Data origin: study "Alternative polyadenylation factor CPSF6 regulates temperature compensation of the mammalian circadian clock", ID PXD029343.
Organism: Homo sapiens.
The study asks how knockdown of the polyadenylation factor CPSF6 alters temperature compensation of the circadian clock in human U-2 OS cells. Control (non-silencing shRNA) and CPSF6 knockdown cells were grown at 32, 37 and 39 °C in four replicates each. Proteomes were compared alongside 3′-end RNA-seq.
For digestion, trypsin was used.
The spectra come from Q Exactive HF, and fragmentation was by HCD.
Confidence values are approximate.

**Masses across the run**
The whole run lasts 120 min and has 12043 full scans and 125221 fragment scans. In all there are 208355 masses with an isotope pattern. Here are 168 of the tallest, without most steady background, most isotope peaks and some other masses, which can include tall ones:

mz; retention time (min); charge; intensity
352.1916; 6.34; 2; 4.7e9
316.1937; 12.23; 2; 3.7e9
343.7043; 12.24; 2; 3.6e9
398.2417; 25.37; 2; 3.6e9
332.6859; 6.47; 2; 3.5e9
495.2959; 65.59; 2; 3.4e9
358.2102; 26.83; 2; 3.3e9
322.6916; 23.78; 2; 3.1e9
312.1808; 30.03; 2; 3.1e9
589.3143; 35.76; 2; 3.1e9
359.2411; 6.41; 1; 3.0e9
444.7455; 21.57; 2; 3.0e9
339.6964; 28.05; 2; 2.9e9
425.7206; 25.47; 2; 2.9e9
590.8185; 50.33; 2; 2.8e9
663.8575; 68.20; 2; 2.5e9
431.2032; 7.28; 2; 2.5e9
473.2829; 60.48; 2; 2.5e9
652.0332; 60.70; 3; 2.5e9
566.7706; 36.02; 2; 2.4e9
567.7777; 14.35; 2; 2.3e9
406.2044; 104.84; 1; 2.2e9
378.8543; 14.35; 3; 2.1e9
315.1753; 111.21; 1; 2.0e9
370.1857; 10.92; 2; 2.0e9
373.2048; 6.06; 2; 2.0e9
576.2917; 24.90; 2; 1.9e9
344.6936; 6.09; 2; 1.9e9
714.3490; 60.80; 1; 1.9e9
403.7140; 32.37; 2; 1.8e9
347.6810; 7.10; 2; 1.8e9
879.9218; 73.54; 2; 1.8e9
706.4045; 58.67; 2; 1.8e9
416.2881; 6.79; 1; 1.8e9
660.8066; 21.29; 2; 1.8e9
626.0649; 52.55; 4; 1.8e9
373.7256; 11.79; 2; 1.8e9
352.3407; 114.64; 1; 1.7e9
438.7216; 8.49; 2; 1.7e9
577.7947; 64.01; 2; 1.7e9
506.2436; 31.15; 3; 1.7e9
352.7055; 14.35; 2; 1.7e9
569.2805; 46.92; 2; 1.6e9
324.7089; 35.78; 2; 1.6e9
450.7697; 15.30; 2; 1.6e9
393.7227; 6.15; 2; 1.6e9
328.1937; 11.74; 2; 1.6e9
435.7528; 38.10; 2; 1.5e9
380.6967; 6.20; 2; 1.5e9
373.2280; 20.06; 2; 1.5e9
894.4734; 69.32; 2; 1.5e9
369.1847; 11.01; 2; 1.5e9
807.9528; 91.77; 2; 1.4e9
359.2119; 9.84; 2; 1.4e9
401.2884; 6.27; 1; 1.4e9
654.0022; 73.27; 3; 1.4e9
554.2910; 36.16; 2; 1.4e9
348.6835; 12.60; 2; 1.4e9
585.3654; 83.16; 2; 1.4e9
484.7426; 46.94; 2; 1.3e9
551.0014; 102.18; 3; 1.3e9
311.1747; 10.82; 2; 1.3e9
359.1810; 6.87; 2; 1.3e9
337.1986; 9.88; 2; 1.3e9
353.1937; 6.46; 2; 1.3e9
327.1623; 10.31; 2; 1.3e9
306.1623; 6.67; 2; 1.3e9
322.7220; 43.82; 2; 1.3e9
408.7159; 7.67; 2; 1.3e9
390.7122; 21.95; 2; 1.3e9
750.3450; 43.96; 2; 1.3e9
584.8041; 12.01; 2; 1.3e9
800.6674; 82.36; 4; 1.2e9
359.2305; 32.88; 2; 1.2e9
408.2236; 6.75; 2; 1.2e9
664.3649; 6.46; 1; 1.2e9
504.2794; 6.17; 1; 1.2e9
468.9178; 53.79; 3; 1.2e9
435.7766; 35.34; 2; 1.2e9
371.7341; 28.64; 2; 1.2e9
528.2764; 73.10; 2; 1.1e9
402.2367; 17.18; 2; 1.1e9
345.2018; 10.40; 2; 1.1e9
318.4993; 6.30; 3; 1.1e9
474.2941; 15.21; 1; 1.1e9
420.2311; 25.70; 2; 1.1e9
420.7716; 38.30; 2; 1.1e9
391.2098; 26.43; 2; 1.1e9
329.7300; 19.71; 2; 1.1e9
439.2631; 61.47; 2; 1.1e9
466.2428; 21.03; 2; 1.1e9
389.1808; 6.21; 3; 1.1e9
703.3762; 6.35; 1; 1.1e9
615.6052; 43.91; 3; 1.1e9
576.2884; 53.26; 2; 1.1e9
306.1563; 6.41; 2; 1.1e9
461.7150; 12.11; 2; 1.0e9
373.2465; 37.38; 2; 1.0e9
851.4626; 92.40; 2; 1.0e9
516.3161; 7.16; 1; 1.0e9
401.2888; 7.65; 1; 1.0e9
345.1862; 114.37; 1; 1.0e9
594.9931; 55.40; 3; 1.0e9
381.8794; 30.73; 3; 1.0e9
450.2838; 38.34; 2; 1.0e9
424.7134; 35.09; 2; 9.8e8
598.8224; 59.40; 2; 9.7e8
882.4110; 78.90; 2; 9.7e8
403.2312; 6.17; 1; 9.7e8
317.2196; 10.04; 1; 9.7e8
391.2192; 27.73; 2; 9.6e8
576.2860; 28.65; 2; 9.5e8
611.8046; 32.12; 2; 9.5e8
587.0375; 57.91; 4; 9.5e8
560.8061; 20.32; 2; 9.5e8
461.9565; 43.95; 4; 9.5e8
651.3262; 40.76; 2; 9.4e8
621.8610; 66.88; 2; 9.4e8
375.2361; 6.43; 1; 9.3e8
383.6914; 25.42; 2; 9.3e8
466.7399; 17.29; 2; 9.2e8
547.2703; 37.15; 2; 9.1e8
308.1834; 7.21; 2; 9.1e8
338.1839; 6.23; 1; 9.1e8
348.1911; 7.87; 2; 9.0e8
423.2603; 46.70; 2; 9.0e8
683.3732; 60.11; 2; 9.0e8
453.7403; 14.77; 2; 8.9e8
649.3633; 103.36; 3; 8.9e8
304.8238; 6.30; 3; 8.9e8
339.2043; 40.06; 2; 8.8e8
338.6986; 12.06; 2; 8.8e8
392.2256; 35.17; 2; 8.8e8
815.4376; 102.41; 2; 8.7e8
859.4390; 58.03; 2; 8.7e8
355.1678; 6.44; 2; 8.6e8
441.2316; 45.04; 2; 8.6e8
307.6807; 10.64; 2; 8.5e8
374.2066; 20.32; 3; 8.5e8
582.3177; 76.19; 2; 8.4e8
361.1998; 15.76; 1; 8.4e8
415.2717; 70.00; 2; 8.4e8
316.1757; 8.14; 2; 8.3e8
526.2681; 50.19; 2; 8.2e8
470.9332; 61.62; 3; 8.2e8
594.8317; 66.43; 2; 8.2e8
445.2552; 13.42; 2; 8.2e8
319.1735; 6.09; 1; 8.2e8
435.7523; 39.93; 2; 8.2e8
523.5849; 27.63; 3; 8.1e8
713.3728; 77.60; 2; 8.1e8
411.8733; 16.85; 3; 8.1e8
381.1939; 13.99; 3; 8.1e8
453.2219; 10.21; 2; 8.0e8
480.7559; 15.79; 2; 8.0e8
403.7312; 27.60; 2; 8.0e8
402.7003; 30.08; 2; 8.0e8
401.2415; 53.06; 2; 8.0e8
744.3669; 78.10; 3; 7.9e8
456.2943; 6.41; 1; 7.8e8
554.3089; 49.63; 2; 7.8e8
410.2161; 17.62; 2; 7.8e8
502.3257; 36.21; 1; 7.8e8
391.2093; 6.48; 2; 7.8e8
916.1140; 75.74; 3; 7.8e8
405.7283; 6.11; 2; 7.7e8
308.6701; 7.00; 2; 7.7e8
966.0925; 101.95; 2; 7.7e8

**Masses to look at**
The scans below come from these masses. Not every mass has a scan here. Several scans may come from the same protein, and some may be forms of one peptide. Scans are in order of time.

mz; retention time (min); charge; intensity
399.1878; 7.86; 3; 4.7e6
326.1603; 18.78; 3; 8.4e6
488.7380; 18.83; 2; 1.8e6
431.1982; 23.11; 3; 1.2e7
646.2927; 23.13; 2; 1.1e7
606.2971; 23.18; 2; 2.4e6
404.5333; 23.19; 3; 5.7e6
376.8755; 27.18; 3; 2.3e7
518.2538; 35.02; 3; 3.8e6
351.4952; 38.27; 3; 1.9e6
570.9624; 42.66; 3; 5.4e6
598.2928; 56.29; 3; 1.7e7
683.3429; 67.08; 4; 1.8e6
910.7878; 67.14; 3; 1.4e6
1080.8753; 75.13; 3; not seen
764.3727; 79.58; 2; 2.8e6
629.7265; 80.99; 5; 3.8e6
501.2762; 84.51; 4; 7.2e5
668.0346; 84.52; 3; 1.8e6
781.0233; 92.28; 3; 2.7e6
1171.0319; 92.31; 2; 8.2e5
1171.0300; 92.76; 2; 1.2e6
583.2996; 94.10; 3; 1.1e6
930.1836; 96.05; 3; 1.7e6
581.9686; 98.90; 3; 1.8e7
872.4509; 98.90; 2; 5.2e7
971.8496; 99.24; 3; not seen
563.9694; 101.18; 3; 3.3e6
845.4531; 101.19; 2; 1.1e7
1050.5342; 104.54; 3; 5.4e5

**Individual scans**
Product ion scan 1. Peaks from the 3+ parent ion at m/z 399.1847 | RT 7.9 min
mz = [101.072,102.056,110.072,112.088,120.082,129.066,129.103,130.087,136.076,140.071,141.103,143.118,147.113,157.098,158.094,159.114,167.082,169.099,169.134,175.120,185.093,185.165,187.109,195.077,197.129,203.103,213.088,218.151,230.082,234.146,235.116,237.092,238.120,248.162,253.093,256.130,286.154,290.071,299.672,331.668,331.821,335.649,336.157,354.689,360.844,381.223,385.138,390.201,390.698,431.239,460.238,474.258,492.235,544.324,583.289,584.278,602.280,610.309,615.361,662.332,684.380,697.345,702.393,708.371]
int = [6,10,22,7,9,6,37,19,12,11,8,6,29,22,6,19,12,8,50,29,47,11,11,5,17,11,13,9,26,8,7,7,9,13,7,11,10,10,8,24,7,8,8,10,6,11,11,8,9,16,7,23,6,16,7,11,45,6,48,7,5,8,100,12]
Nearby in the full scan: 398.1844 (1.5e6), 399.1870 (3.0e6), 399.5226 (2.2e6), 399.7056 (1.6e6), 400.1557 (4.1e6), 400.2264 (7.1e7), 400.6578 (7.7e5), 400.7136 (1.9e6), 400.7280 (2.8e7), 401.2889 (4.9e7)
Sequence: DPAGM[+15.9949]PHPETK
Confidence in the match: 0.90
Protein: Bifunctional 3'-phosphoadenosine 5'-phosphosulfate synthase 2 (PAPSS2, O95340)
Explained peaks:
| m/z | ion |
|---|---|
| 102.06 | immonium E |
| 110.07 | immonium H |
| 129.10 | y1-H2O |
| 130.09 | y1-NH3 |
| 147.11 | y1 |
| 185.09 | a2 |
| 195.08 | b2-H2O |
| 213.09 | b2 |
| 248.16 | y2 |
| 256.13 | a3 |
| 354.69 | y6++ |
| 360.84 | y10+++ |
| 460.24 | y9-CH4SO++ |
| 474.26 | y4 |
| 492.24 | y9++ |
| 708.37 | y6 |

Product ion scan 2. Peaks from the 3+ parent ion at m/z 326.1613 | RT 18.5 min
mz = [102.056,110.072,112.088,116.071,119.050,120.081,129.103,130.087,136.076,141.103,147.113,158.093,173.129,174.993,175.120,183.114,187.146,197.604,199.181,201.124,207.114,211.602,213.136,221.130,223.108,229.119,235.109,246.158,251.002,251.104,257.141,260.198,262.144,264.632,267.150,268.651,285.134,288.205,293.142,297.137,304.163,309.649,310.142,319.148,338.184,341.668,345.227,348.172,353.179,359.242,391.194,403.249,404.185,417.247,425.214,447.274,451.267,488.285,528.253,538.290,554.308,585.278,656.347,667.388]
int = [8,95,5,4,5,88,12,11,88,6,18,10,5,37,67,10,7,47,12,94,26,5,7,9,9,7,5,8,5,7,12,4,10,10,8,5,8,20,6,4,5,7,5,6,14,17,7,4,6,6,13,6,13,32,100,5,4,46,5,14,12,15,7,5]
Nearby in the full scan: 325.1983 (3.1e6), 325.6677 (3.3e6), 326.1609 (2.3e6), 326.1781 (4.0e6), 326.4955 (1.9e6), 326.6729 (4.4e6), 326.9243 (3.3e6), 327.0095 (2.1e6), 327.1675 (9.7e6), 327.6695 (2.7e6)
Sequence: FFPGHESR
Confidence in the match: 0.98
Protein: U3 small nucleolar RNA-associated protein 4 homolog (UTP4, Q969X6)
Explained peaks:
| m/z | ion |
|---|---|
| 102.06 | immonium E |
| 110.07 | immonium H |
| 112.09 | immonium R-NH3 |
| 120.08 | immonium F |
| 158.09 | y1-NH3 |
| 175.12 | y1 |
| 264.63 | y4++ |
| 267.15 | a2 |
| 293.14 | y5++ |
| 341.67 | y6++ |
| 391.19 | y3 |
| 528.25 | y4 |
| 585.28 | y5 |

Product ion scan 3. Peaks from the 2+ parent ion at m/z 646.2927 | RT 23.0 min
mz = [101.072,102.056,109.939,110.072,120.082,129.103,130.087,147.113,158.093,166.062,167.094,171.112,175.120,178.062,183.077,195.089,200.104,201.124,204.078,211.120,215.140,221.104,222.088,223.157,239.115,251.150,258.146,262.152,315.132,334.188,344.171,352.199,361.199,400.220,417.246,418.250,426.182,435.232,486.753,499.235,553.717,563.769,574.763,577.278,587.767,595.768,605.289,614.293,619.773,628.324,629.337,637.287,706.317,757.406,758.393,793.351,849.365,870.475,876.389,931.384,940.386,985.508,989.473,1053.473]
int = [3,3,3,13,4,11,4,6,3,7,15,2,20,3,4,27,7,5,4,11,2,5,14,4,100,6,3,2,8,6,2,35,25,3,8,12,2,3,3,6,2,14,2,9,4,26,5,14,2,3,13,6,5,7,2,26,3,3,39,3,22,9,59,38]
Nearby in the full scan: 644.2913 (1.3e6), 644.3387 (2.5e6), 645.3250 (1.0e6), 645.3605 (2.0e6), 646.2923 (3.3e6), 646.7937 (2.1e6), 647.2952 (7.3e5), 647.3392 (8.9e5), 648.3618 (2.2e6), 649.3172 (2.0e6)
Sequence: THLM[+15.9949]SESEWR
Confidence in the match: 0.99
Protein: Cyclin-dependent kinases regulatory subunit 1 (CKS1B, P61024)
Explained peaks:
| m/z | ion |
|---|---|
| 102.06 | immonium E |
| 110.07 | immonium H |
| 158.09 | y1-NH3 |
| 175.12 | y1 |
| 211.12 | a2 |
| 221.10 | b2-H2O |
| 223.16 | HL-CO internal |
| 239.12 | b2 |
| 251.15 | HL internal |
| 334.19 | b3-H2O |
| 344.17 | y2-NH3 |
| 352.20 | b3 |
| 361.20 | y2 |
| 499.24 | b4 |
| 563.77 | y9-CH4SO++ |
| 577.28 | y4 |
| 595.77 | y9++ |
| 614.29 | parent-CH4SO++ |
| 637.29 | parent-H2O++ |
| 706.32 | y5 |
| 793.35 | y6 |
| 876.39 | y7-CH4SO |
| 931.38 | b8 |
| 940.39 | y7 |
| 989.47 | y8-CH4SO |
| 1053.47 | y8 |

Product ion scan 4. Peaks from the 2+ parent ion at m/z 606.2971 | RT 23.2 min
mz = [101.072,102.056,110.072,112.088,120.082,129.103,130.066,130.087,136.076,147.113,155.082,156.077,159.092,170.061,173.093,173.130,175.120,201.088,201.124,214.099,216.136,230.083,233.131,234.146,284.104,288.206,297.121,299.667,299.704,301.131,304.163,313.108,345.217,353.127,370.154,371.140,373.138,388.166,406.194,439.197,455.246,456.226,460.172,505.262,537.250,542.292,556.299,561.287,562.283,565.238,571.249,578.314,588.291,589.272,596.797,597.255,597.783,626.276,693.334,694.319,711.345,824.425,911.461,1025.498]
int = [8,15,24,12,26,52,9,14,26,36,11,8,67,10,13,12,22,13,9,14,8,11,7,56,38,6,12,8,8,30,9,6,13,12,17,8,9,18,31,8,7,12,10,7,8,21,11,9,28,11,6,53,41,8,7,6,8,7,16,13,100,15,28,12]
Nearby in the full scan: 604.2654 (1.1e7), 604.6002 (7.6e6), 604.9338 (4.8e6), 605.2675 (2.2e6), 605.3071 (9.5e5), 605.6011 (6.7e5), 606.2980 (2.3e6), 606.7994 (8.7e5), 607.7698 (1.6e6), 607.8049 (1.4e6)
Sequence: WNSLPSENHK
Confidence in the match: 0.99
Protein: Mitochondrial import receptor subunit TOM34 (TOMM34, Q15785)
Explained peaks:
| m/z | ion |
|---|---|
| 102.06 | immonium E |
| 110.07 | immonium H |
| 129.10 | y1-H2O |
| 130.09 | y1-NH3 |
| 147.11 | y1 |
| 159.09 | immonium W |
| 284.10 | b2-NH3 |
| 301.13 | b2 |
| 370.15 | b3-H2O |
| 371.14 | b3-NH3 |
| 388.17 | b3 |
| 456.23 | y8++ |
| 565.24 | PSENH internal |
| 597.26 | y5-NH3 |
| 597.78 | parent-NH3++ |
| 693.33 | y6-H2O |
| 694.32 | y6-NH3 |
| 711.35 | y6 |
| 824.43 | y7 |
| 911.46 | y8 |
| 1025.50 | y9 |

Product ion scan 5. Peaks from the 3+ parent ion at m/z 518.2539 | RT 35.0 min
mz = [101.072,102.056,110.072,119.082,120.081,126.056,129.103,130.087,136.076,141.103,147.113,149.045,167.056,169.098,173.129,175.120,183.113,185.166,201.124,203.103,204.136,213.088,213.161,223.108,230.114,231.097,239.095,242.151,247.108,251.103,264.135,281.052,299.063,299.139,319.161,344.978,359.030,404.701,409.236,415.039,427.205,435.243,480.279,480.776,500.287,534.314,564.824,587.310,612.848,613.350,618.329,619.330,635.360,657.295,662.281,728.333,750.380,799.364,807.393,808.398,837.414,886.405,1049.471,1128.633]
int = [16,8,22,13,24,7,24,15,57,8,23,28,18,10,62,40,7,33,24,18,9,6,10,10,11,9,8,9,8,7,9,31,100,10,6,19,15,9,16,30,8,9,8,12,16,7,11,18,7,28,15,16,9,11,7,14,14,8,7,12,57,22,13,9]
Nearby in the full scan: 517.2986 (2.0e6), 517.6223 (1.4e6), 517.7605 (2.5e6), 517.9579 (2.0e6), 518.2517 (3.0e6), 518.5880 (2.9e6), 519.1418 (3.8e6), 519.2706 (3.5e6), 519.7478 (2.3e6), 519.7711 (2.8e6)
Sequence: VLQYYSAATEHDR
Confidence in the match: 0.99
Protein: Serine/threonine-protein kinase mTOR (MTOR, P42345)
Explained peaks:
| m/z | ion |
|---|---|
| 101.07 | immonium Q |
| 102.06 | immonium E |
| 110.07 | immonium H |
| 136.08 | immonium Y |
| 175.12 | y1 |
| 185.17 | a2 |
| 213.16 | b2 |
| 230.11 | SAA internal |
| 427.21 | y3 |
| 657.30 | y5 |
| 662.28 | y11-NH3++ |
| 728.33 | y6 |
| 799.36 | y7 |
| 807.39 | b7-H2O |
| 808.40 | b7-NH3 |
| 886.41 | y8 |
| 1049.47 | y9 |

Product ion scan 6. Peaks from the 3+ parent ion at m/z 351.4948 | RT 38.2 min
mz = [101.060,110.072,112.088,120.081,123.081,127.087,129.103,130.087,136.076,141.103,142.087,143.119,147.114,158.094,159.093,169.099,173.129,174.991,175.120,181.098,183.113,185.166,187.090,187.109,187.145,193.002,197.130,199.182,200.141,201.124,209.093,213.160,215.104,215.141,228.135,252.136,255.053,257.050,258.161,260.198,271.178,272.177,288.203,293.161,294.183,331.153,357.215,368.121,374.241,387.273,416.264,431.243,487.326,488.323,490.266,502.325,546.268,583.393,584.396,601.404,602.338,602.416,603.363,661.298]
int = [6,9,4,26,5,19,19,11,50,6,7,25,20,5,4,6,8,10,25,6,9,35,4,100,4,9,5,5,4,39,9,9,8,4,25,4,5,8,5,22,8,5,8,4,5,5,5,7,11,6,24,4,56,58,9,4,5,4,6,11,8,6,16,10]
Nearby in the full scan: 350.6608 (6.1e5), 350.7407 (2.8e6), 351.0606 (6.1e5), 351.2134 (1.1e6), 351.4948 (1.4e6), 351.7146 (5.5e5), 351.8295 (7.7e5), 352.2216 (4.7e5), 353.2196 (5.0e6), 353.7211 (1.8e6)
Sequence: DLYDDHFK
Confidence in the match: 0.99
Protein: E3 ubiquitin-protein ligase HECTD1 (HECTD1, Q9ULT8)
Explained peaks:
| m/z | ion |
|---|---|
| 110.07 | immonium H |
| 120.08 | immonium F |
| 129.10 | y1-H2O |
| 130.09 | y1-NH3 |
| 136.08 | immonium Y |
| 147.11 | y1 |
| 201.12 | a2 |
| 294.18 | y2 |
| 331.15 | y5++ |
| 368.12 | DDH internal |
| 431.24 | y3 |
| 546.27 | y4 |
| 661.30 | y5 |

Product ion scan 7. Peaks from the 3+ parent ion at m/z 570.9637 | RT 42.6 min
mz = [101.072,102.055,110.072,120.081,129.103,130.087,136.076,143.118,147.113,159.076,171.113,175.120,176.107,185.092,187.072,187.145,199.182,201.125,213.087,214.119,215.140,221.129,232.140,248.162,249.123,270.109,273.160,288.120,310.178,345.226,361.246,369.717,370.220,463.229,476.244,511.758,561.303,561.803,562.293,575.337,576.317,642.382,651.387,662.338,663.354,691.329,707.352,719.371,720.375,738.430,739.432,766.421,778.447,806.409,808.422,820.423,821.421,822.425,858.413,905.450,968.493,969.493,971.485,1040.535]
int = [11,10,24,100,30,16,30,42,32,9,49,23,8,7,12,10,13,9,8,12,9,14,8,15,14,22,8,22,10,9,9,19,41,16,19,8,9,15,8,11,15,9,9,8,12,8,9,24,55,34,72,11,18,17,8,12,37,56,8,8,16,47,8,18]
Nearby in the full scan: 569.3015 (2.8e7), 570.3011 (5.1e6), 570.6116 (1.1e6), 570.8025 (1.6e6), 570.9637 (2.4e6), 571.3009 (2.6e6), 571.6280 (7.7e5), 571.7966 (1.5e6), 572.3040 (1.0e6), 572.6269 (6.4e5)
Sequence: VNLNHEVSNEDVLTK
Confidence in the match: 0.90
Protein: FAST kinase domain-containing protein 2, mitochondrial (FASTKD2, Q9NYY8)
Explained peaks:
| m/z | ion |
|---|---|
| 102.06 | immonium E |
| 110.07 | immonium H |
| 129.10 | y1-H2O |
| 130.09 | y1-NH3 |
| 147.11 | y1 |
| 214.12 | b2 |
| 248.16 | y2 |
| 310.18 | b3-NH3 |
| 361.25 | y3 |
| 575.34 | y5 |
| 707.35 | b6 |
| 806.41 | b7 |
| 905.45 | y8 |

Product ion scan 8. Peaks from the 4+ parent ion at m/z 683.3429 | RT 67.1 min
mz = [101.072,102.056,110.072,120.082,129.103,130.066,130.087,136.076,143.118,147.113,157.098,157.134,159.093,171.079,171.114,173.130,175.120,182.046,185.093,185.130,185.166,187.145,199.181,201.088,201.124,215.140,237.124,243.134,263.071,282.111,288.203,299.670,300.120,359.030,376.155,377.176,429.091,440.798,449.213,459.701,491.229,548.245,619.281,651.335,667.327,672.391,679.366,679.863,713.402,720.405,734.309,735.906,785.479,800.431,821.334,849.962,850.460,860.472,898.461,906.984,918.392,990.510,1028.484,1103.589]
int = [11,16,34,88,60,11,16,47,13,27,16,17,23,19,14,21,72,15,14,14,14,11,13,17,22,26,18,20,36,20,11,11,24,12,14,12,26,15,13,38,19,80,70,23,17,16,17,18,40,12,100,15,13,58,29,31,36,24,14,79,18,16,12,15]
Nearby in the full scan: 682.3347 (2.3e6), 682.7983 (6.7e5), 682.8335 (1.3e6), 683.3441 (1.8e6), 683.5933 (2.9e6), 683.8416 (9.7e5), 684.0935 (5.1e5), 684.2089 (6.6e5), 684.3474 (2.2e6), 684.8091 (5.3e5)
Sequence: KIEISTIASNYHLEVNPSDAGNSDR
Confidence in the match: 0.99
Protein: Replication factor C subunit 3 (RFC3, P40938)
Explained peaks:
| m/z | ion |
|---|---|
| 102.06 | immonium E |
| 110.07 | immonium H |
| 136.08 | immonium Y |
| 157.10 | PS-CO internal |
| 157.13 | IA-CO internal |
| 173.13 | IS-CO internal |
| 175.12 | y1 |
| 185.09 | PS internal |
| 185.13 | IA internal |
| 187.15 | TI-CO internal |
| 201.12 | IS internal |
| 215.14 | TI internal |
| 243.13 | IE internal |
| 282.11 | PSD-H2O internal |
| 300.12 | PSD internal |
| 377.18 | y3 |
| 459.70 | y9++ |
| 491.23 | y4 |
| 548.25 | y5 |
| 619.28 | y6 |
| 672.39 | b6 |
| 679.37 | b12++ |
| 679.86 | b12++ 13C |
| 734.31 | y7 |
| 735.91 | b13++ |
| 785.48 | b7 |
| 800.43 | b14++ |
| 821.33 | y8 |
| 849.96 | b15++ |
| 850.46 | b15++ 13C |
| 898.46 | b16-NH3++ |
| 906.98 | b16++ |
| 918.39 | y9 |
| 990.51 | b18-NH3++ |

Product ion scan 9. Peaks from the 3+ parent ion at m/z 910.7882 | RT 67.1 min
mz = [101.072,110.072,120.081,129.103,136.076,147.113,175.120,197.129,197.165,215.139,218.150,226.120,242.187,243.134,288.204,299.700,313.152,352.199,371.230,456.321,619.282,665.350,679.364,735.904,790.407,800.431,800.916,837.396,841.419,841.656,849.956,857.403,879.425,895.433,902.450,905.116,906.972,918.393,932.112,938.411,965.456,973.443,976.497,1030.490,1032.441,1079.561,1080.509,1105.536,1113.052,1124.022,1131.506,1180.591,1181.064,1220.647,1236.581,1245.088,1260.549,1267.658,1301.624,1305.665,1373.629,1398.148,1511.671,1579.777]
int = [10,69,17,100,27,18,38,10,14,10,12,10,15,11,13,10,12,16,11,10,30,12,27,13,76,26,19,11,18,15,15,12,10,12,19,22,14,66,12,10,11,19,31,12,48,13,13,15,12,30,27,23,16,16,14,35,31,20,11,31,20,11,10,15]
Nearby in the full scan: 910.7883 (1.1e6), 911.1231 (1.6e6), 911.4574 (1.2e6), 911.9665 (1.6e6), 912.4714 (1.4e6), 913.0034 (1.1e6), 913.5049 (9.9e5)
Same neutral mass as scan 8, at another charge and at about the same time. Recurring here: scan 8's b12++, b13++, b14++, b15++, b16++, y1, y6 and y9.
Sequence: KIEISTIASNYHLEVNPSDAGNSDR
Confidence in the match: 0.99
Protein: Replication factor C subunit 3 (RFC3, P40938)
Explained peaks:
| m/z | ion |
|---|---|
| 110.07 | immonium H |
| 136.08 | immonium Y |
| 175.12 | y1 |
| 197.13 | TI-H2O internal |
| 215.14 | TI internal |
| 242.19 | b2 |
| 243.13 | IE internal |
| 371.23 | b3 |
| 619.28 | y6 |
| 679.36 | b12++ |
| 735.90 | b13++ |
| 800.43 | b14++ |
| 849.96 | b15++ |
| 905.12 | parent-NH3+++ |
| 906.97 | b16++ |
| 918.39 | y9 |
| 973.44 | y18++ |
| 1032.44 | y10 |
| 1080.51 | y20++ |
| 1124.02 | y21++ |
| 1131.51 | y11 |
| 1220.65 | b11 |
| 1236.58 | y23-NH3++ |
| 1245.09 | y23++ |
| 1260.55 | y12 |
| 1301.62 | y24++ |
| 1373.63 | y13 |

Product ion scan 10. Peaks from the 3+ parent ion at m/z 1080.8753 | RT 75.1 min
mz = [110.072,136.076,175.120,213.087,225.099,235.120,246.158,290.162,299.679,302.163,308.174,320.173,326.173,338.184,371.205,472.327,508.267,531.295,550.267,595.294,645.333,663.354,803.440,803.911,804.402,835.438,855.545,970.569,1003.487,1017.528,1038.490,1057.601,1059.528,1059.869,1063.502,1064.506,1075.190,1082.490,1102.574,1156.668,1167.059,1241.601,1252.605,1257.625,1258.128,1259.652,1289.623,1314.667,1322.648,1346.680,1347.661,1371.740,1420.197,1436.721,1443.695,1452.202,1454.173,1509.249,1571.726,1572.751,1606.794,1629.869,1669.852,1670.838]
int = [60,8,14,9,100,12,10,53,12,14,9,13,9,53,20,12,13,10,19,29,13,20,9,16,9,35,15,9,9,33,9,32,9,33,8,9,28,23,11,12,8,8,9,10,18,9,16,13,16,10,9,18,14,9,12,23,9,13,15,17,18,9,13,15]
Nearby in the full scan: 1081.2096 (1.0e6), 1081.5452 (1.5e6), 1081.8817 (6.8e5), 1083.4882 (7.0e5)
Sequence: HSLPDLPYDYGALEPHINAQIM[+15.9949]QLHHSK
Confidence in the match: 0.90
Protein: Superoxide dismutase [Mn], mitochondrial (SOD2, P04179)
Explained peaks:
| m/z | ion |
|---|---|
| 110.07 | immonium H |
| 136.08 | immonium Y |
| 213.09 | PD internal |
| 225.10 | b2 |
| 235.12 | PH internal |
| 320.17 | b3-H2O |
| 326.17 | LPD internal |
| 338.18 | b3 |
| 371.21 | y3 |
| 508.27 | y4 |
| 550.27 | b5 |
| 645.33 | b6-H2O |
| 663.35 | b6 |
| 803.44 | y14-CH4SO++ |
| 835.44 | y14++ |
| 1038.49 | b9 |
| 1075.19 | parent-NH3+++ |
| 1257.63 | y22-CH4SO++ |
| 1258.13 | y22-CH4SO++ 13C |
| 1289.62 | y22++ |
| 1322.65 | y11 |
| 1443.70 | y25-NH3++ |
| 1452.20 | y25++ |
| 1571.73 | b14 |
| 1669.85 | y14 |

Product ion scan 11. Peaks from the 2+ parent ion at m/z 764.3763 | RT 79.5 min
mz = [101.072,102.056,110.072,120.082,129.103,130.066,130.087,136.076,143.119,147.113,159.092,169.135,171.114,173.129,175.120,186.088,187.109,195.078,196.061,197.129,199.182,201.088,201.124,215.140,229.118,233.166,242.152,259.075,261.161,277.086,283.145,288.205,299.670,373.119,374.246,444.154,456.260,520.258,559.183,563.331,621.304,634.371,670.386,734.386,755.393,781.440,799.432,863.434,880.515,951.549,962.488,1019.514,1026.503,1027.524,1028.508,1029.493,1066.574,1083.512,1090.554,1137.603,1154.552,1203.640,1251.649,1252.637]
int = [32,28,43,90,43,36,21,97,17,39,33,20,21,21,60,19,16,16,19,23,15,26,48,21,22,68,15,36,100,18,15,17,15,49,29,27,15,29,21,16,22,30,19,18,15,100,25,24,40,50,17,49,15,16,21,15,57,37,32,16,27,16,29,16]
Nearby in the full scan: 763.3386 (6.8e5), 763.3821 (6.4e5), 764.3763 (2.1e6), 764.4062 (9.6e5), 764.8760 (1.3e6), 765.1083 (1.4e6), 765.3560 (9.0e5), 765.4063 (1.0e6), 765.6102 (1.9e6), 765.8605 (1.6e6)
Sequence: EM[+15.9949]NADAVFAFQLR
Confidence in the match: 0.90
Protein: Bifunctional 3'-phosphoadenosine 5'-phosphosulfate synthase 2 (PAPSS2, O95340)
Explained peaks:
| m/z | ion |
|---|---|
| 101.07 | immonium Q |
| 102.06 | a1 |
| 120.08 | immonium F |
| 175.12 | y1 |
| 259.08 | b2-H2O |
| 277.09 | b2 |
| 288.21 | y2 |
| 373.12 | b3-H2O |
| 444.15 | b4-H2O |
| 559.18 | b5-H2O |
| 563.33 | y4 |
| 634.37 | y5 |
| 781.44 | y6 |
| 880.52 | y7 |
| 951.55 | y8 |
| 1066.57 | y9 |
| 1137.60 | y10 |
| 1251.65 | y11 |

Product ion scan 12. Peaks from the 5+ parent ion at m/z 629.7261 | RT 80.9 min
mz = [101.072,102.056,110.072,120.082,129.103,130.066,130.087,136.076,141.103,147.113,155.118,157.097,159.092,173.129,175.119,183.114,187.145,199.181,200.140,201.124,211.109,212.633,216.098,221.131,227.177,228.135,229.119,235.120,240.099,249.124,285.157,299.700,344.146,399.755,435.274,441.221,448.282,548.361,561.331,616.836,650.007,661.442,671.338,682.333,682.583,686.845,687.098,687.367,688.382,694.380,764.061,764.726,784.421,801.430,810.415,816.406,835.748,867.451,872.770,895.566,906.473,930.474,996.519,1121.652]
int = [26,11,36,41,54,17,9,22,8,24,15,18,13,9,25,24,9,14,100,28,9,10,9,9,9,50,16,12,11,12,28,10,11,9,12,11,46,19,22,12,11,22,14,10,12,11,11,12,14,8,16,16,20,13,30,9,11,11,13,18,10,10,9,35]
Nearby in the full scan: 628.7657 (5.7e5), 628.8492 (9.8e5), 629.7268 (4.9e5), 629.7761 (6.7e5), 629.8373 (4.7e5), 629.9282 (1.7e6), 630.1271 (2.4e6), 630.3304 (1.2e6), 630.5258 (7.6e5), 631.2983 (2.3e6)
Sequence: NLGVQQSQGWVHYM[+15.9949]IHEPEPHILLFR
Confidence in the match: 0.99
Protein: Cyclin-dependent kinases regulatory subunit 1 (CKS1B, P61024)
Explained peaks:
| m/z | ion |
|---|---|
| 101.07 | immonium Q |
| 102.06 | immonium E |
| 110.07 | immonium H |
| 120.08 | immonium F |
| 129.10 | GV-CO internal |
| 136.08 | immonium Y |
| 157.10 | GV internal |
| 159.09 | immonium W |
| 175.12 | y1 |
| 199.18 | IL-CO internal |
| 200.14 | a2 |
| 211.11 | b2-NH3 |
| 216.10 | QS internal |
| 227.18 | IL internal |
| 228.14 | b2 |
| 235.12 | PH internal |
| 285.16 | b3 |
| 399.76 | y6++ |
| 435.27 | y3 |
| 448.28 | y7++ |
| 548.36 | y4 |
| 561.33 | y9++ |
| 650.01 | y15+++ |
| 661.44 | y5 |
| 694.38 | y11++ |
| 764.06 | y18+++ |
| 1121.65 | y9 |

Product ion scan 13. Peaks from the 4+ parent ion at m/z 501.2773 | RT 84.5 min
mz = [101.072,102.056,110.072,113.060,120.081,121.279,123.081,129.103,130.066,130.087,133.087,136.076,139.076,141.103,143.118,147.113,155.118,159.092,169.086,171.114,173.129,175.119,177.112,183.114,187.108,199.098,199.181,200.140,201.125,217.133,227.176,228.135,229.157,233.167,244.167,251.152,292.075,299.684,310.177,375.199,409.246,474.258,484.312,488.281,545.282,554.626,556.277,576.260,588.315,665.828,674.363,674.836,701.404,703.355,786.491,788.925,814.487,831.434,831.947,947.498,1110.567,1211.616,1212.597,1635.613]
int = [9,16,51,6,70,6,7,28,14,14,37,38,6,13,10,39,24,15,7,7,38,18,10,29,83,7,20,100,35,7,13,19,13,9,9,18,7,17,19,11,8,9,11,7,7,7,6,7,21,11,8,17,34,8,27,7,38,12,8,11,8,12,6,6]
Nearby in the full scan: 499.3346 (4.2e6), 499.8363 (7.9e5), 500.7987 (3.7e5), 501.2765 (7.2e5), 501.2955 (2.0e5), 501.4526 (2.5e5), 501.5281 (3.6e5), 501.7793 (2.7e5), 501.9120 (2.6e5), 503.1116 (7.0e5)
Sequence: NILSILHTYSSLNHVYK
Confidence in the match: 0.99
Protein: FAST kinase domain-containing protein 2, mitochondrial (FASTKD2, Q9NYY8)
Explained peaks:
| m/z | ion |
|---|---|
| 110.07 | immonium H |
| 129.10 | y1-H2O |
| 130.09 | y1-NH3 |
| 136.08 | immonium Y |
| 147.11 | y1 |
| 200.14 | a2 |
| 228.14 | b2 |
| 310.18 | y2 |
| 409.25 | y3 |
| 474.26 | y8++ |
| 554.63 | y14+++ |
| 665.83 | y11-H2O++ |
| 674.84 | y11++ |
| 831.43 | y14++ |
| 947.50 | y8 |
| 1110.57 | y9 |
| 1211.62 | y10 |

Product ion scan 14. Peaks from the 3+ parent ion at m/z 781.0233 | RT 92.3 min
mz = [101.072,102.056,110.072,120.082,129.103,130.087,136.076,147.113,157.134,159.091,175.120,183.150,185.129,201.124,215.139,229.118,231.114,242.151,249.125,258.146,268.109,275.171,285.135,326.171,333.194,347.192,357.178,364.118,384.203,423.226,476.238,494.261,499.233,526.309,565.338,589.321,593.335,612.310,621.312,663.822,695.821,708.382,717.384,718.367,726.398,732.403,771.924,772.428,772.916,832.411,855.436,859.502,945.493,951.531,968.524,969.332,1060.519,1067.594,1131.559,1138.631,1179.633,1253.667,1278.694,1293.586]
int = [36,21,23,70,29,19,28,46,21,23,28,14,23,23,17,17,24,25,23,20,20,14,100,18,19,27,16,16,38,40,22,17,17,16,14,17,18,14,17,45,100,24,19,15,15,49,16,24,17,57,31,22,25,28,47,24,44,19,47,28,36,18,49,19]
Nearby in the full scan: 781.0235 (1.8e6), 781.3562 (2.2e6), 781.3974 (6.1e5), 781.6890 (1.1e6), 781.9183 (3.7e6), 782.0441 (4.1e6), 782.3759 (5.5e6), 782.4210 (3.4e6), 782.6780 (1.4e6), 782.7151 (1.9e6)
Sequence: EFEETM[+15.9949]DALQADIDQLEAEK
Confidence in the match: 0.99
Protein: Dynactin subunit 1 (DCTN1, Q14203)
Explained peaks:
| m/z | ion |
|---|---|
| 101.07 | immonium Q |
| 102.06 | a1 |
| 120.08 | immonium F |
| 129.10 | y1-H2O |
| 130.09 | y1-NH3 |
| 147.11 | y1 |
| 249.13 | a2 |
| 258.15 | y2-H2O |
| 347.19 | y3 |
| 357.18 | IDQ internal |
| 364.12 | TM[+15.9949]D internal |
| 476.24 | y4 |
| 589.32 | y5 |
| 621.31 | y11-H2O++ |
| 717.38 | y6 |
| 832.41 | y7 |
| 945.49 | y8 |
| 1060.52 | y9 |
| 1131.56 | y10 |
Likely also present: FHVDISLTDFIQK [z=2] - y2 275.17, b2 285.14, b3 384.20, b4 499.23, y10 1179.63, y11 1278.69

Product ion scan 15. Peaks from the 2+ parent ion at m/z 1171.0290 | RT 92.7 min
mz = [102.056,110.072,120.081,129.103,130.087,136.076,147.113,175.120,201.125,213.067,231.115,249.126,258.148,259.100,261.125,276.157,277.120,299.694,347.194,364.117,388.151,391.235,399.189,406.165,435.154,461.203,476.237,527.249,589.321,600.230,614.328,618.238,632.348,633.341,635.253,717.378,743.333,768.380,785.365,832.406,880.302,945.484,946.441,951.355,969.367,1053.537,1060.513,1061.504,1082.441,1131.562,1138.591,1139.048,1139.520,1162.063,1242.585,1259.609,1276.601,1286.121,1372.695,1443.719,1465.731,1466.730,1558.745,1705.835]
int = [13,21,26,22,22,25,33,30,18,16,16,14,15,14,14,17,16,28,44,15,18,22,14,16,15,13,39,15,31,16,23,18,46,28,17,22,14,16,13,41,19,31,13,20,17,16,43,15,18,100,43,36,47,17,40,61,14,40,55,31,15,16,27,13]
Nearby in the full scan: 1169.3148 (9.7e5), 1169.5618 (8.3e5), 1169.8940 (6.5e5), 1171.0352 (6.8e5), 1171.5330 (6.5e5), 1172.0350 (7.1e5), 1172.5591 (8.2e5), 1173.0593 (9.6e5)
Same neutral mass as scan 14, in a different charge state and at about the same time. Shared peaks include scan 14's y3, y4, y5, y6, y7, y8, y9 and y10.
Sequence: EFEETM[+15.9949]DALQADIDQLEAEK
Confidence in the match: 0.99
Protein: Dynactin subunit 1 (DCTN1, Q14203)
Explained peaks:
| m/z | ion |
|---|---|
| 102.06 | a1 |
| 120.08 | immonium F |
| 129.10 | y1-H2O |
| 130.09 | y1-NH3 |
| 147.11 | y1 |
| 249.13 | a2 |
| 258.15 | y2-H2O |
| 276.16 | y2 |
| 277.12 | b2 |
| 347.19 | y3 |
| 364.12 | TM[+15.9949]D internal |
| 388.15 | b3-H2O |
| 406.17 | b3 |
| 435.15 | TM[+15.9949]DA internal |
| 476.24 | y4 |
| 589.32 | y5 |
| 618.24 | b5-H2O |
| 717.38 | y6 |
| 832.41 | y7 |
| 880.30 | b7-H2O |
| 945.48 | y8 |
| 951.36 | b8-H2O |
| 969.37 | b8 |
| 1060.51 | y9 |
| 1082.44 | b9 |
| 1131.56 | y10 |
| 1242.59 | y11-NH3 |
| 1259.61 | y11 |
| 1372.70 | y12 |
| 1443.72 | y13 |
| 1558.75 | y14 |

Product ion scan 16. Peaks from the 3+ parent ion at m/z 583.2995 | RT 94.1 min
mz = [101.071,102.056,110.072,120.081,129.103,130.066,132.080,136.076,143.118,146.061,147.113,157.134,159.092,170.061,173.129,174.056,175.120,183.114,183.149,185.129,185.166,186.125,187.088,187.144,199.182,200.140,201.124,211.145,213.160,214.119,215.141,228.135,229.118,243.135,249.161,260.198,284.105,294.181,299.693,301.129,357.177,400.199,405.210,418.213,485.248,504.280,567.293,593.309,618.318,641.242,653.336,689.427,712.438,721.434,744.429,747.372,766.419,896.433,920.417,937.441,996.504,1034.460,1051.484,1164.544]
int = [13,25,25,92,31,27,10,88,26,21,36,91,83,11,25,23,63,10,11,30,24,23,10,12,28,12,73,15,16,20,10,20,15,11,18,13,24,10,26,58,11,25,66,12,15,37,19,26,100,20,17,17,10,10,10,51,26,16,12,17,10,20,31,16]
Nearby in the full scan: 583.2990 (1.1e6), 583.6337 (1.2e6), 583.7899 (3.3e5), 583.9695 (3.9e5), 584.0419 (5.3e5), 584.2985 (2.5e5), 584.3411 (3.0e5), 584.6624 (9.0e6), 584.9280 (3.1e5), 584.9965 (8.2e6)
Sequence: AIWNVINW[+3.9949]ENVTER
Confidence in the match: 0.90
Protein: Superoxide dismutase [Mn], mitochondrial (SOD2, P04179)
Explained peaks:
| m/z | ion |
|---|---|
| 102.06 | immonium E |
| 157.13 | a2 |
| 159.09 | immonium W |
| 175.12 | y1 |
| 185.13 | b2 |
| 400.20 | WNV internal |
| 405.21 | y3 |
| 418.21 | INW[+3.9949] internal |
| 485.25 | b4 |
| 504.28 | y4 |
| 567.29 | b5-NH3 |
| 618.32 | y5 |
| 747.37 | y6 |
| 920.42 | y7-NH3 |
| 937.44 | y7 |
| 1034.46 | y8-NH3 |
| 1051.48 | y8 |

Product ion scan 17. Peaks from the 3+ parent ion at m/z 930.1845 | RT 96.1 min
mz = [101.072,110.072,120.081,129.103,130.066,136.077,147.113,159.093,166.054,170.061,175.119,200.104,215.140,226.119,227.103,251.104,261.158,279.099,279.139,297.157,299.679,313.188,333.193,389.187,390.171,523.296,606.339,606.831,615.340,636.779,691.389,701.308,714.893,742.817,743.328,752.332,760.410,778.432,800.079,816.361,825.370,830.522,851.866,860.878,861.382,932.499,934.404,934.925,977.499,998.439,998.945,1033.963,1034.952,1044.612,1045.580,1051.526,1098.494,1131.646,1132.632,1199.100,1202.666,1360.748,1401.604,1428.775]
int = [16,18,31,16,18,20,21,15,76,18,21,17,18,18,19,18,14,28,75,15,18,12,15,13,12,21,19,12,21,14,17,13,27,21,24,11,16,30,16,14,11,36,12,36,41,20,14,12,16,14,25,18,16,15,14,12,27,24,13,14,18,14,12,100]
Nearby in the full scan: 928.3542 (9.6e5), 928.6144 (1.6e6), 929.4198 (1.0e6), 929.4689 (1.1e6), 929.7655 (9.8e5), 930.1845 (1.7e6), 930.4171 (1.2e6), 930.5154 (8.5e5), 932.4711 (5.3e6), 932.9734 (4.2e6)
Sequence: GLAHQLASPGLTTLPEASDVGSITLALR
Confidence in the match: 0.90
Protein: Serine/threonine-protein kinase mTOR (MTOR, P42345)
Explained peaks:
| m/z | ion |
|---|---|
| 101.07 | immonium Q |
| 110.07 | immonium H |
| 175.12 | y1 |
| 313.19 | QLA internal |
| 523.30 | b11++ |
| 615.34 | b13-H2O++ |
| 691.39 | b7 |
| 714.89 | y14++ |
| 760.41 | b8-H2O |
| 778.43 | b8 |
| 830.52 | y8 |
| 932.50 | b10 |
| 1044.61 | y10 |
| 1045.58 | b11 |
| 1131.65 | y11 |
| 1132.63 | y23-H2O++ |
| 1202.67 | y12 |
| 1360.75 | b14 |
| 1428.78 | y14 |

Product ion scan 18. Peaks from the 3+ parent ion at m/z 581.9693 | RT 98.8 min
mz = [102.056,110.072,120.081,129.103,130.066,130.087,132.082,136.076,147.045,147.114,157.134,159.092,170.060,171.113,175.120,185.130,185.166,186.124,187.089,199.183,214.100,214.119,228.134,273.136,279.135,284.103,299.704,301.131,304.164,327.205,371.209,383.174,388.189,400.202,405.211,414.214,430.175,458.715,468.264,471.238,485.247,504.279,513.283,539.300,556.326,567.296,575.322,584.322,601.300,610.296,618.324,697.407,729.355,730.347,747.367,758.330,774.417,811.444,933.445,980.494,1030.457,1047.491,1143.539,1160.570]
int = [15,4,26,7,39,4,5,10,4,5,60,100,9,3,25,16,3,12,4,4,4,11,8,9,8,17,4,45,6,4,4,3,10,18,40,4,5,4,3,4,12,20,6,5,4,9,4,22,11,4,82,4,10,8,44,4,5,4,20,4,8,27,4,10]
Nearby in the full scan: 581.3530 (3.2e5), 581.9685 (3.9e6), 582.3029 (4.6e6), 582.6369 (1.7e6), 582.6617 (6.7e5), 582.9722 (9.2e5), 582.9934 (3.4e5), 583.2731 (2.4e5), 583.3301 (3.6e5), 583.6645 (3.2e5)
Compared with scan 16, the neutral mass is about 3.99 Da lighter. The peaks in common include scan 16's b2, y1, y3, y4, y5 and y6. Moved by the same mass: scan 16's y7 to 933.45, y8 to 1047.49.
Sequence: AIWNVINWENVTER
Confidence in the match: 0.99
Protein: Superoxide dismutase [Mn], mitochondrial (SOD2, P04179)
Explained peaks:
| m/z | ion |
|---|---|
| 102.06 | immonium E |
| 157.13 | a2 |
| 159.09 | immonium W |
| 175.12 | y1 |
| 185.13 | b2 |
| 186.12 | NV-CO internal |
| 214.12 | NV internal |
| 228.13 | IN internal |
| 273.14 | WN-CO internal |
| 301.13 | WN internal |
| 304.16 | y2 |
| 327.21 | NVI internal |
| 371.21 | b3 |
| 388.19 | y3-NH3 |
| 400.20 | WNV internal |
| 405.21 | y3 |
| 414.21 | IWN internal |
| 430.18 | NWE internal |
| 458.72 | y7-NH3++ |
| 504.28 | y4 |
| 513.28 | IWNV internal |
| 556.33 | a5 |
| 567.30 | b5-NH3 |
| 584.32 | b5 |
| 601.30 | y5-NH3 |
| 618.32 | y5 |
| 697.41 | b6 |
| 729.36 | y6-H2O |
| 730.35 | y6-NH3 |
| 747.37 | y6 |
| 811.44 | b7 |
| 933.45 | y7 |
| 1030.46 | y8-NH3 |
| 1047.49 | y8 |
| 1143.54 | y9-NH3 |
| 1160.57 | y9 |

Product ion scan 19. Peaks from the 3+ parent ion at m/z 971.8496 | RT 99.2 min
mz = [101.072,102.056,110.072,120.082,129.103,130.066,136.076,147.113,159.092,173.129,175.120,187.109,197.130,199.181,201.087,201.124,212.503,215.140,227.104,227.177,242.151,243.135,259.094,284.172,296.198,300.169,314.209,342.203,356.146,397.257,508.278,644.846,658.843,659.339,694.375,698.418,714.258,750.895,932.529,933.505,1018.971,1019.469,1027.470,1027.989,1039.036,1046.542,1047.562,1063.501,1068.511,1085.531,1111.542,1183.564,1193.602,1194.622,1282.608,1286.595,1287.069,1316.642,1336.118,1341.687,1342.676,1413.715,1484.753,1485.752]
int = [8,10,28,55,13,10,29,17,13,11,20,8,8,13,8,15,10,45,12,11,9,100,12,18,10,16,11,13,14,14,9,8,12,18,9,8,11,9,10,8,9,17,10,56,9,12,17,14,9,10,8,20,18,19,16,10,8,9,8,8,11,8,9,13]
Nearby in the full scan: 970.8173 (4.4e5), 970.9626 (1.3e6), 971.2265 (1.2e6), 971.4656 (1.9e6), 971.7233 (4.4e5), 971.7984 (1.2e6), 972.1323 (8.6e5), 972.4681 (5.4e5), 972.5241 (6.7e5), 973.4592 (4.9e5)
Sequence: ILSLSWHPSGTHIAAGSIDYISVFDVK
Confidence in the match: 0.90
Protein: U3 small nucleolar RNA-associated protein 4 homolog (UTP4, Q969X6)
Explained peaks:
| m/z | ion |
|---|---|
| 110.07 | immonium H |
| 120.08 | immonium F |
| 129.10 | y1-H2O |
| 136.08 | immonium Y |
| 147.11 | y1 |
| 159.09 | immonium W |
| 199.18 | a2 |
| 227.18 | b2 |
| 296.20 | b3-H2O |
| 314.21 | b3 |
| 508.28 | y4 |
| 658.84 | b12++ |
| 659.34 | b12++ 13C |
| 694.38 | y6 |
| 750.90 | b14++ |
| 1039.04 | y20++ |
| 1068.51 | y9-NH3 |
| 1085.53 | y9 |
| 1194.62 | b23-H2O++ |
| 1342.68 | y12 |
| 1413.72 | y13 |
| 1484.75 | y14 |
| 1485.75 | y14 13C |

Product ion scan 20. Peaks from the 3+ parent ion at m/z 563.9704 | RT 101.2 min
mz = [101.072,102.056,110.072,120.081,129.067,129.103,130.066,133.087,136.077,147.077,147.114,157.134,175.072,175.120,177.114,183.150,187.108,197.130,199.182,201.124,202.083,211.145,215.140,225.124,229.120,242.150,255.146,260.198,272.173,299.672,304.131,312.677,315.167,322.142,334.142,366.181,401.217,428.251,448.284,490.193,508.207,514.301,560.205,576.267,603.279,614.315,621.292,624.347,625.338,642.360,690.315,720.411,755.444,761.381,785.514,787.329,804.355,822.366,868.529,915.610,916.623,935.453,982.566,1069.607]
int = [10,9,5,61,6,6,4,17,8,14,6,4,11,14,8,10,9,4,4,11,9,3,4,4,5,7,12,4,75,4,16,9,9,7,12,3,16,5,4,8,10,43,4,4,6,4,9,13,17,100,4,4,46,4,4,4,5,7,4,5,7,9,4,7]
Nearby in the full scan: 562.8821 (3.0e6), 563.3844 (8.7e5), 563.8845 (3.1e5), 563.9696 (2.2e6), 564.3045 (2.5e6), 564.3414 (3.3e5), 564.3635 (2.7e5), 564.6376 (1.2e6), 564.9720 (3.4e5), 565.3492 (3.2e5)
Sequence: SSFADISNLLQIEPR
Confidence in the match: 0.99
Protein: Mitochondrial import receptor subunit TOM34 (TOMM34, Q15785)
Explained peaks:
| m/z | ion |
|---|---|
| 101.07 | immonium Q |
| 102.06 | immonium E |
| 120.08 | immonium F |
| 147.08 | a2 |
| 175.07 | b2 |
| 175.12 | y1 |
| 201.12 | IS internal |
| 202.08 | SN internal |
| 229.12 | DI internal |
| 242.15 | LQ internal |
| 255.15 | y2-NH3 |
| 272.17 | y2 |
| 304.13 | b3-H2O |
| 312.68 | y5-H2O++ |
| 315.17 | ISN internal |
| 322.14 | b3 |
| 334.14 | FAD internal |
| 401.22 | y3 |
| 428.25 | ISNL internal |
| 490.19 | b5-H2O |
| 508.21 | b5 |
| 514.30 | y4 |
| 603.28 | b6-H2O |
| 621.29 | b6 |
| 624.35 | y5-H2O |
| 625.34 | y5-NH3 |
| 642.36 | y5 |
| 690.32 | b7-H2O |
| 755.44 | y6 |
| 804.36 | b8-H2O |
| 822.37 | b8 |
| 868.53 | y7 |
| 935.45 | b9 |
| 982.57 | y8 |
| 1069.61 | y9 |

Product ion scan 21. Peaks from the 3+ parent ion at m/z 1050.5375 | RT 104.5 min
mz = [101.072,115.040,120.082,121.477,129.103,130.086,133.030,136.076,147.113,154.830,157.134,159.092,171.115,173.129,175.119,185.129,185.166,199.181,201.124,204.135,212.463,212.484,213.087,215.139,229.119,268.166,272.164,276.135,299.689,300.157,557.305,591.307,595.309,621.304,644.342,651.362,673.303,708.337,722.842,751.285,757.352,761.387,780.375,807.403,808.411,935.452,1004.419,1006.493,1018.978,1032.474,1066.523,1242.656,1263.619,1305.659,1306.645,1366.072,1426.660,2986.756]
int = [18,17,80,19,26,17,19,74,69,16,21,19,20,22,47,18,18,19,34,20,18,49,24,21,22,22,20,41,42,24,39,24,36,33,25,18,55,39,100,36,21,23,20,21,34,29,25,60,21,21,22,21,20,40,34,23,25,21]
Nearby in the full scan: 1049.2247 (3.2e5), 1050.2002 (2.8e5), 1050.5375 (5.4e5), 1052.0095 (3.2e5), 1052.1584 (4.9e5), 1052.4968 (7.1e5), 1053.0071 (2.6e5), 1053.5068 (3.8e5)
Sequence: DPDPDPNPGVINNVLATIGELAQVSGLEM[+15.9949]R as its M+2 isotope
Confidence in the match: 0.90
Protein: Serine/threonine-protein kinase mTOR (MTOR, P42345)
Explained peaks:
| m/z | ion |
|---|---|
| 101.07 | immonium Q |
| 175.12 | y1 |
| 213.09 | b2 |
| 300.16 | IGE internal |
| 557.31 | y5-CH4SO |
| 621.30 | y5 |
| 708.34 | y6 |
| 751.29 | b7 |
| 807.40 | y7 |
| 808.41 | y7 13C |
| 935.45 | y8 |
| 1004.42 | b10 |
| 1006.49 | y9 |
| 1305.66 | y12 |
| 1426.66 | b14-H2O |

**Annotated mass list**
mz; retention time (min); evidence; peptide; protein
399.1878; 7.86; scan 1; DPAGM[+15.9949]PHPETK; PAPSS2
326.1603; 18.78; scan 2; FFPGHESR; UTP4
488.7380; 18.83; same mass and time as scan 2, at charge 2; FFPGHESR; UTP4
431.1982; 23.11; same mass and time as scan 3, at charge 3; THLM[+15.9949]SESEWR; CKS1B
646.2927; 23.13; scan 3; THLM[+15.9949]SESEWR; CKS1B
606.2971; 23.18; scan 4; WNSLPSENHK; TOMM34
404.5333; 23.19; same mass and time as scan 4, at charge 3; WNSLPSENHK; TOMM34
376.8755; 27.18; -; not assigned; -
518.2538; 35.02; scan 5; VLQYYSAATEHDR; MTOR
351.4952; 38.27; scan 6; DLYDDHFK; HECTD1
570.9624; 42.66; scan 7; VNLNHEVSNEDVLTK; FASTKD2
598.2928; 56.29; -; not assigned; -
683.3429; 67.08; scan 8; KIEISTIASNYHLEVNPSDAGNSDR; RFC3
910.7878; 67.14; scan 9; KIEISTIASNYHLEVNPSDAGNSDR; RFC3
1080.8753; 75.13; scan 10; HSLPDLPYDYGALEPHINAQIM[+15.9949]QLHHSK; SOD2
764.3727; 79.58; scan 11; EM[+15.9949]NADAVFAFQLR; PAPSS2
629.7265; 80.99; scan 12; NLGVQQSQGWVHYM[+15.9949]IHEPEPHILLFR; CKS1B
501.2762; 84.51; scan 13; NILSILHTYSSLNHVYK; FASTKD2
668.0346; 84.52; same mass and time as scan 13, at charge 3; NILSILHTYSSLNHVYK; FASTKD2
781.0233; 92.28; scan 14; EFEETM[+15.9949]DALQADIDQLEAEK; DCTN1
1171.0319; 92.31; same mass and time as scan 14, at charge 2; EFEETM[+15.9949]DALQADIDQLEAEK; DCTN1
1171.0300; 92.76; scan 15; EFEETM[+15.9949]DALQADIDQLEAEK; DCTN1
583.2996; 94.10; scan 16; AIWNVINW[+3.9949]ENVTER; SOD2
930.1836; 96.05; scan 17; GLAHQLASPGLTTLPEASDVGSITLALR; MTOR
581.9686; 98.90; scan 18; AIWNVINWENVTER; SOD2
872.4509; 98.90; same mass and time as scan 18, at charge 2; AIWNVINWENVTER; SOD2
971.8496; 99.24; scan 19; ILSLSWHPSGTHIAAGSIDYISVFDVK; UTP4
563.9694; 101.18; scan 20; SSFADISNLLQIEPR; TOMM34
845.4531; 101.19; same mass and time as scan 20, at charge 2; SSFADISNLLQIEPR; TOMM34
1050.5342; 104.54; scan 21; DPDPDPNPGVINNVLATIGELAQVSGLEM[+15.9949]R as its M+2 isotope; MTOR

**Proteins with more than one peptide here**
- Scans 1 and 11: 2 peptides of Bifunctional 3'-phosphoadenosine 5'-phosphosulfate synthase 2 (PAPSS2, O95340). These scans cover residues 399-411 and 513-523 of its 614 residues.
- Scans 2 and 19: 2 peptides of U3 small nucleolar RNA-associated protein 4 homolog (UTP4, Q969X6). These scans cover residues 54-61 and 148-174 of its 686 residues.
- Scans 3 and 12: 2 peptides of Cyclin-dependent kinases regulatory subunit 1 (CKS1B, P61024). These scans cover residues 35-70 of its 79 residues.
- Scans 4 and 20: 2 peptides of Mitochondrial import receptor subunit TOM34 (TOMM34, Q15785). These scans cover residues 158-167 and 279-293 of its 309 residues.
- Scans 5, 17 and 21: 3 peptides of Serine/threonine-protein kinase mTOR (MTOR, P42345). These scans cover residues 560-587, 785-814 and 1772-1784 of its 2549 residues.
- Scans 7 and 13: 2 peptides of FAST kinase domain-containing protein 2, mitochondrial (FASTKD2, Q9NYY8). These scans cover residues 133-147 and 455-471 of its 710 residues.
- Scans 10, 16 and 18: 2 peptides of Superoxide dismutase [Mn], mitochondrial (SOD2, P04179). These scans cover residues 26-53 and 203-216 of its 222 residues.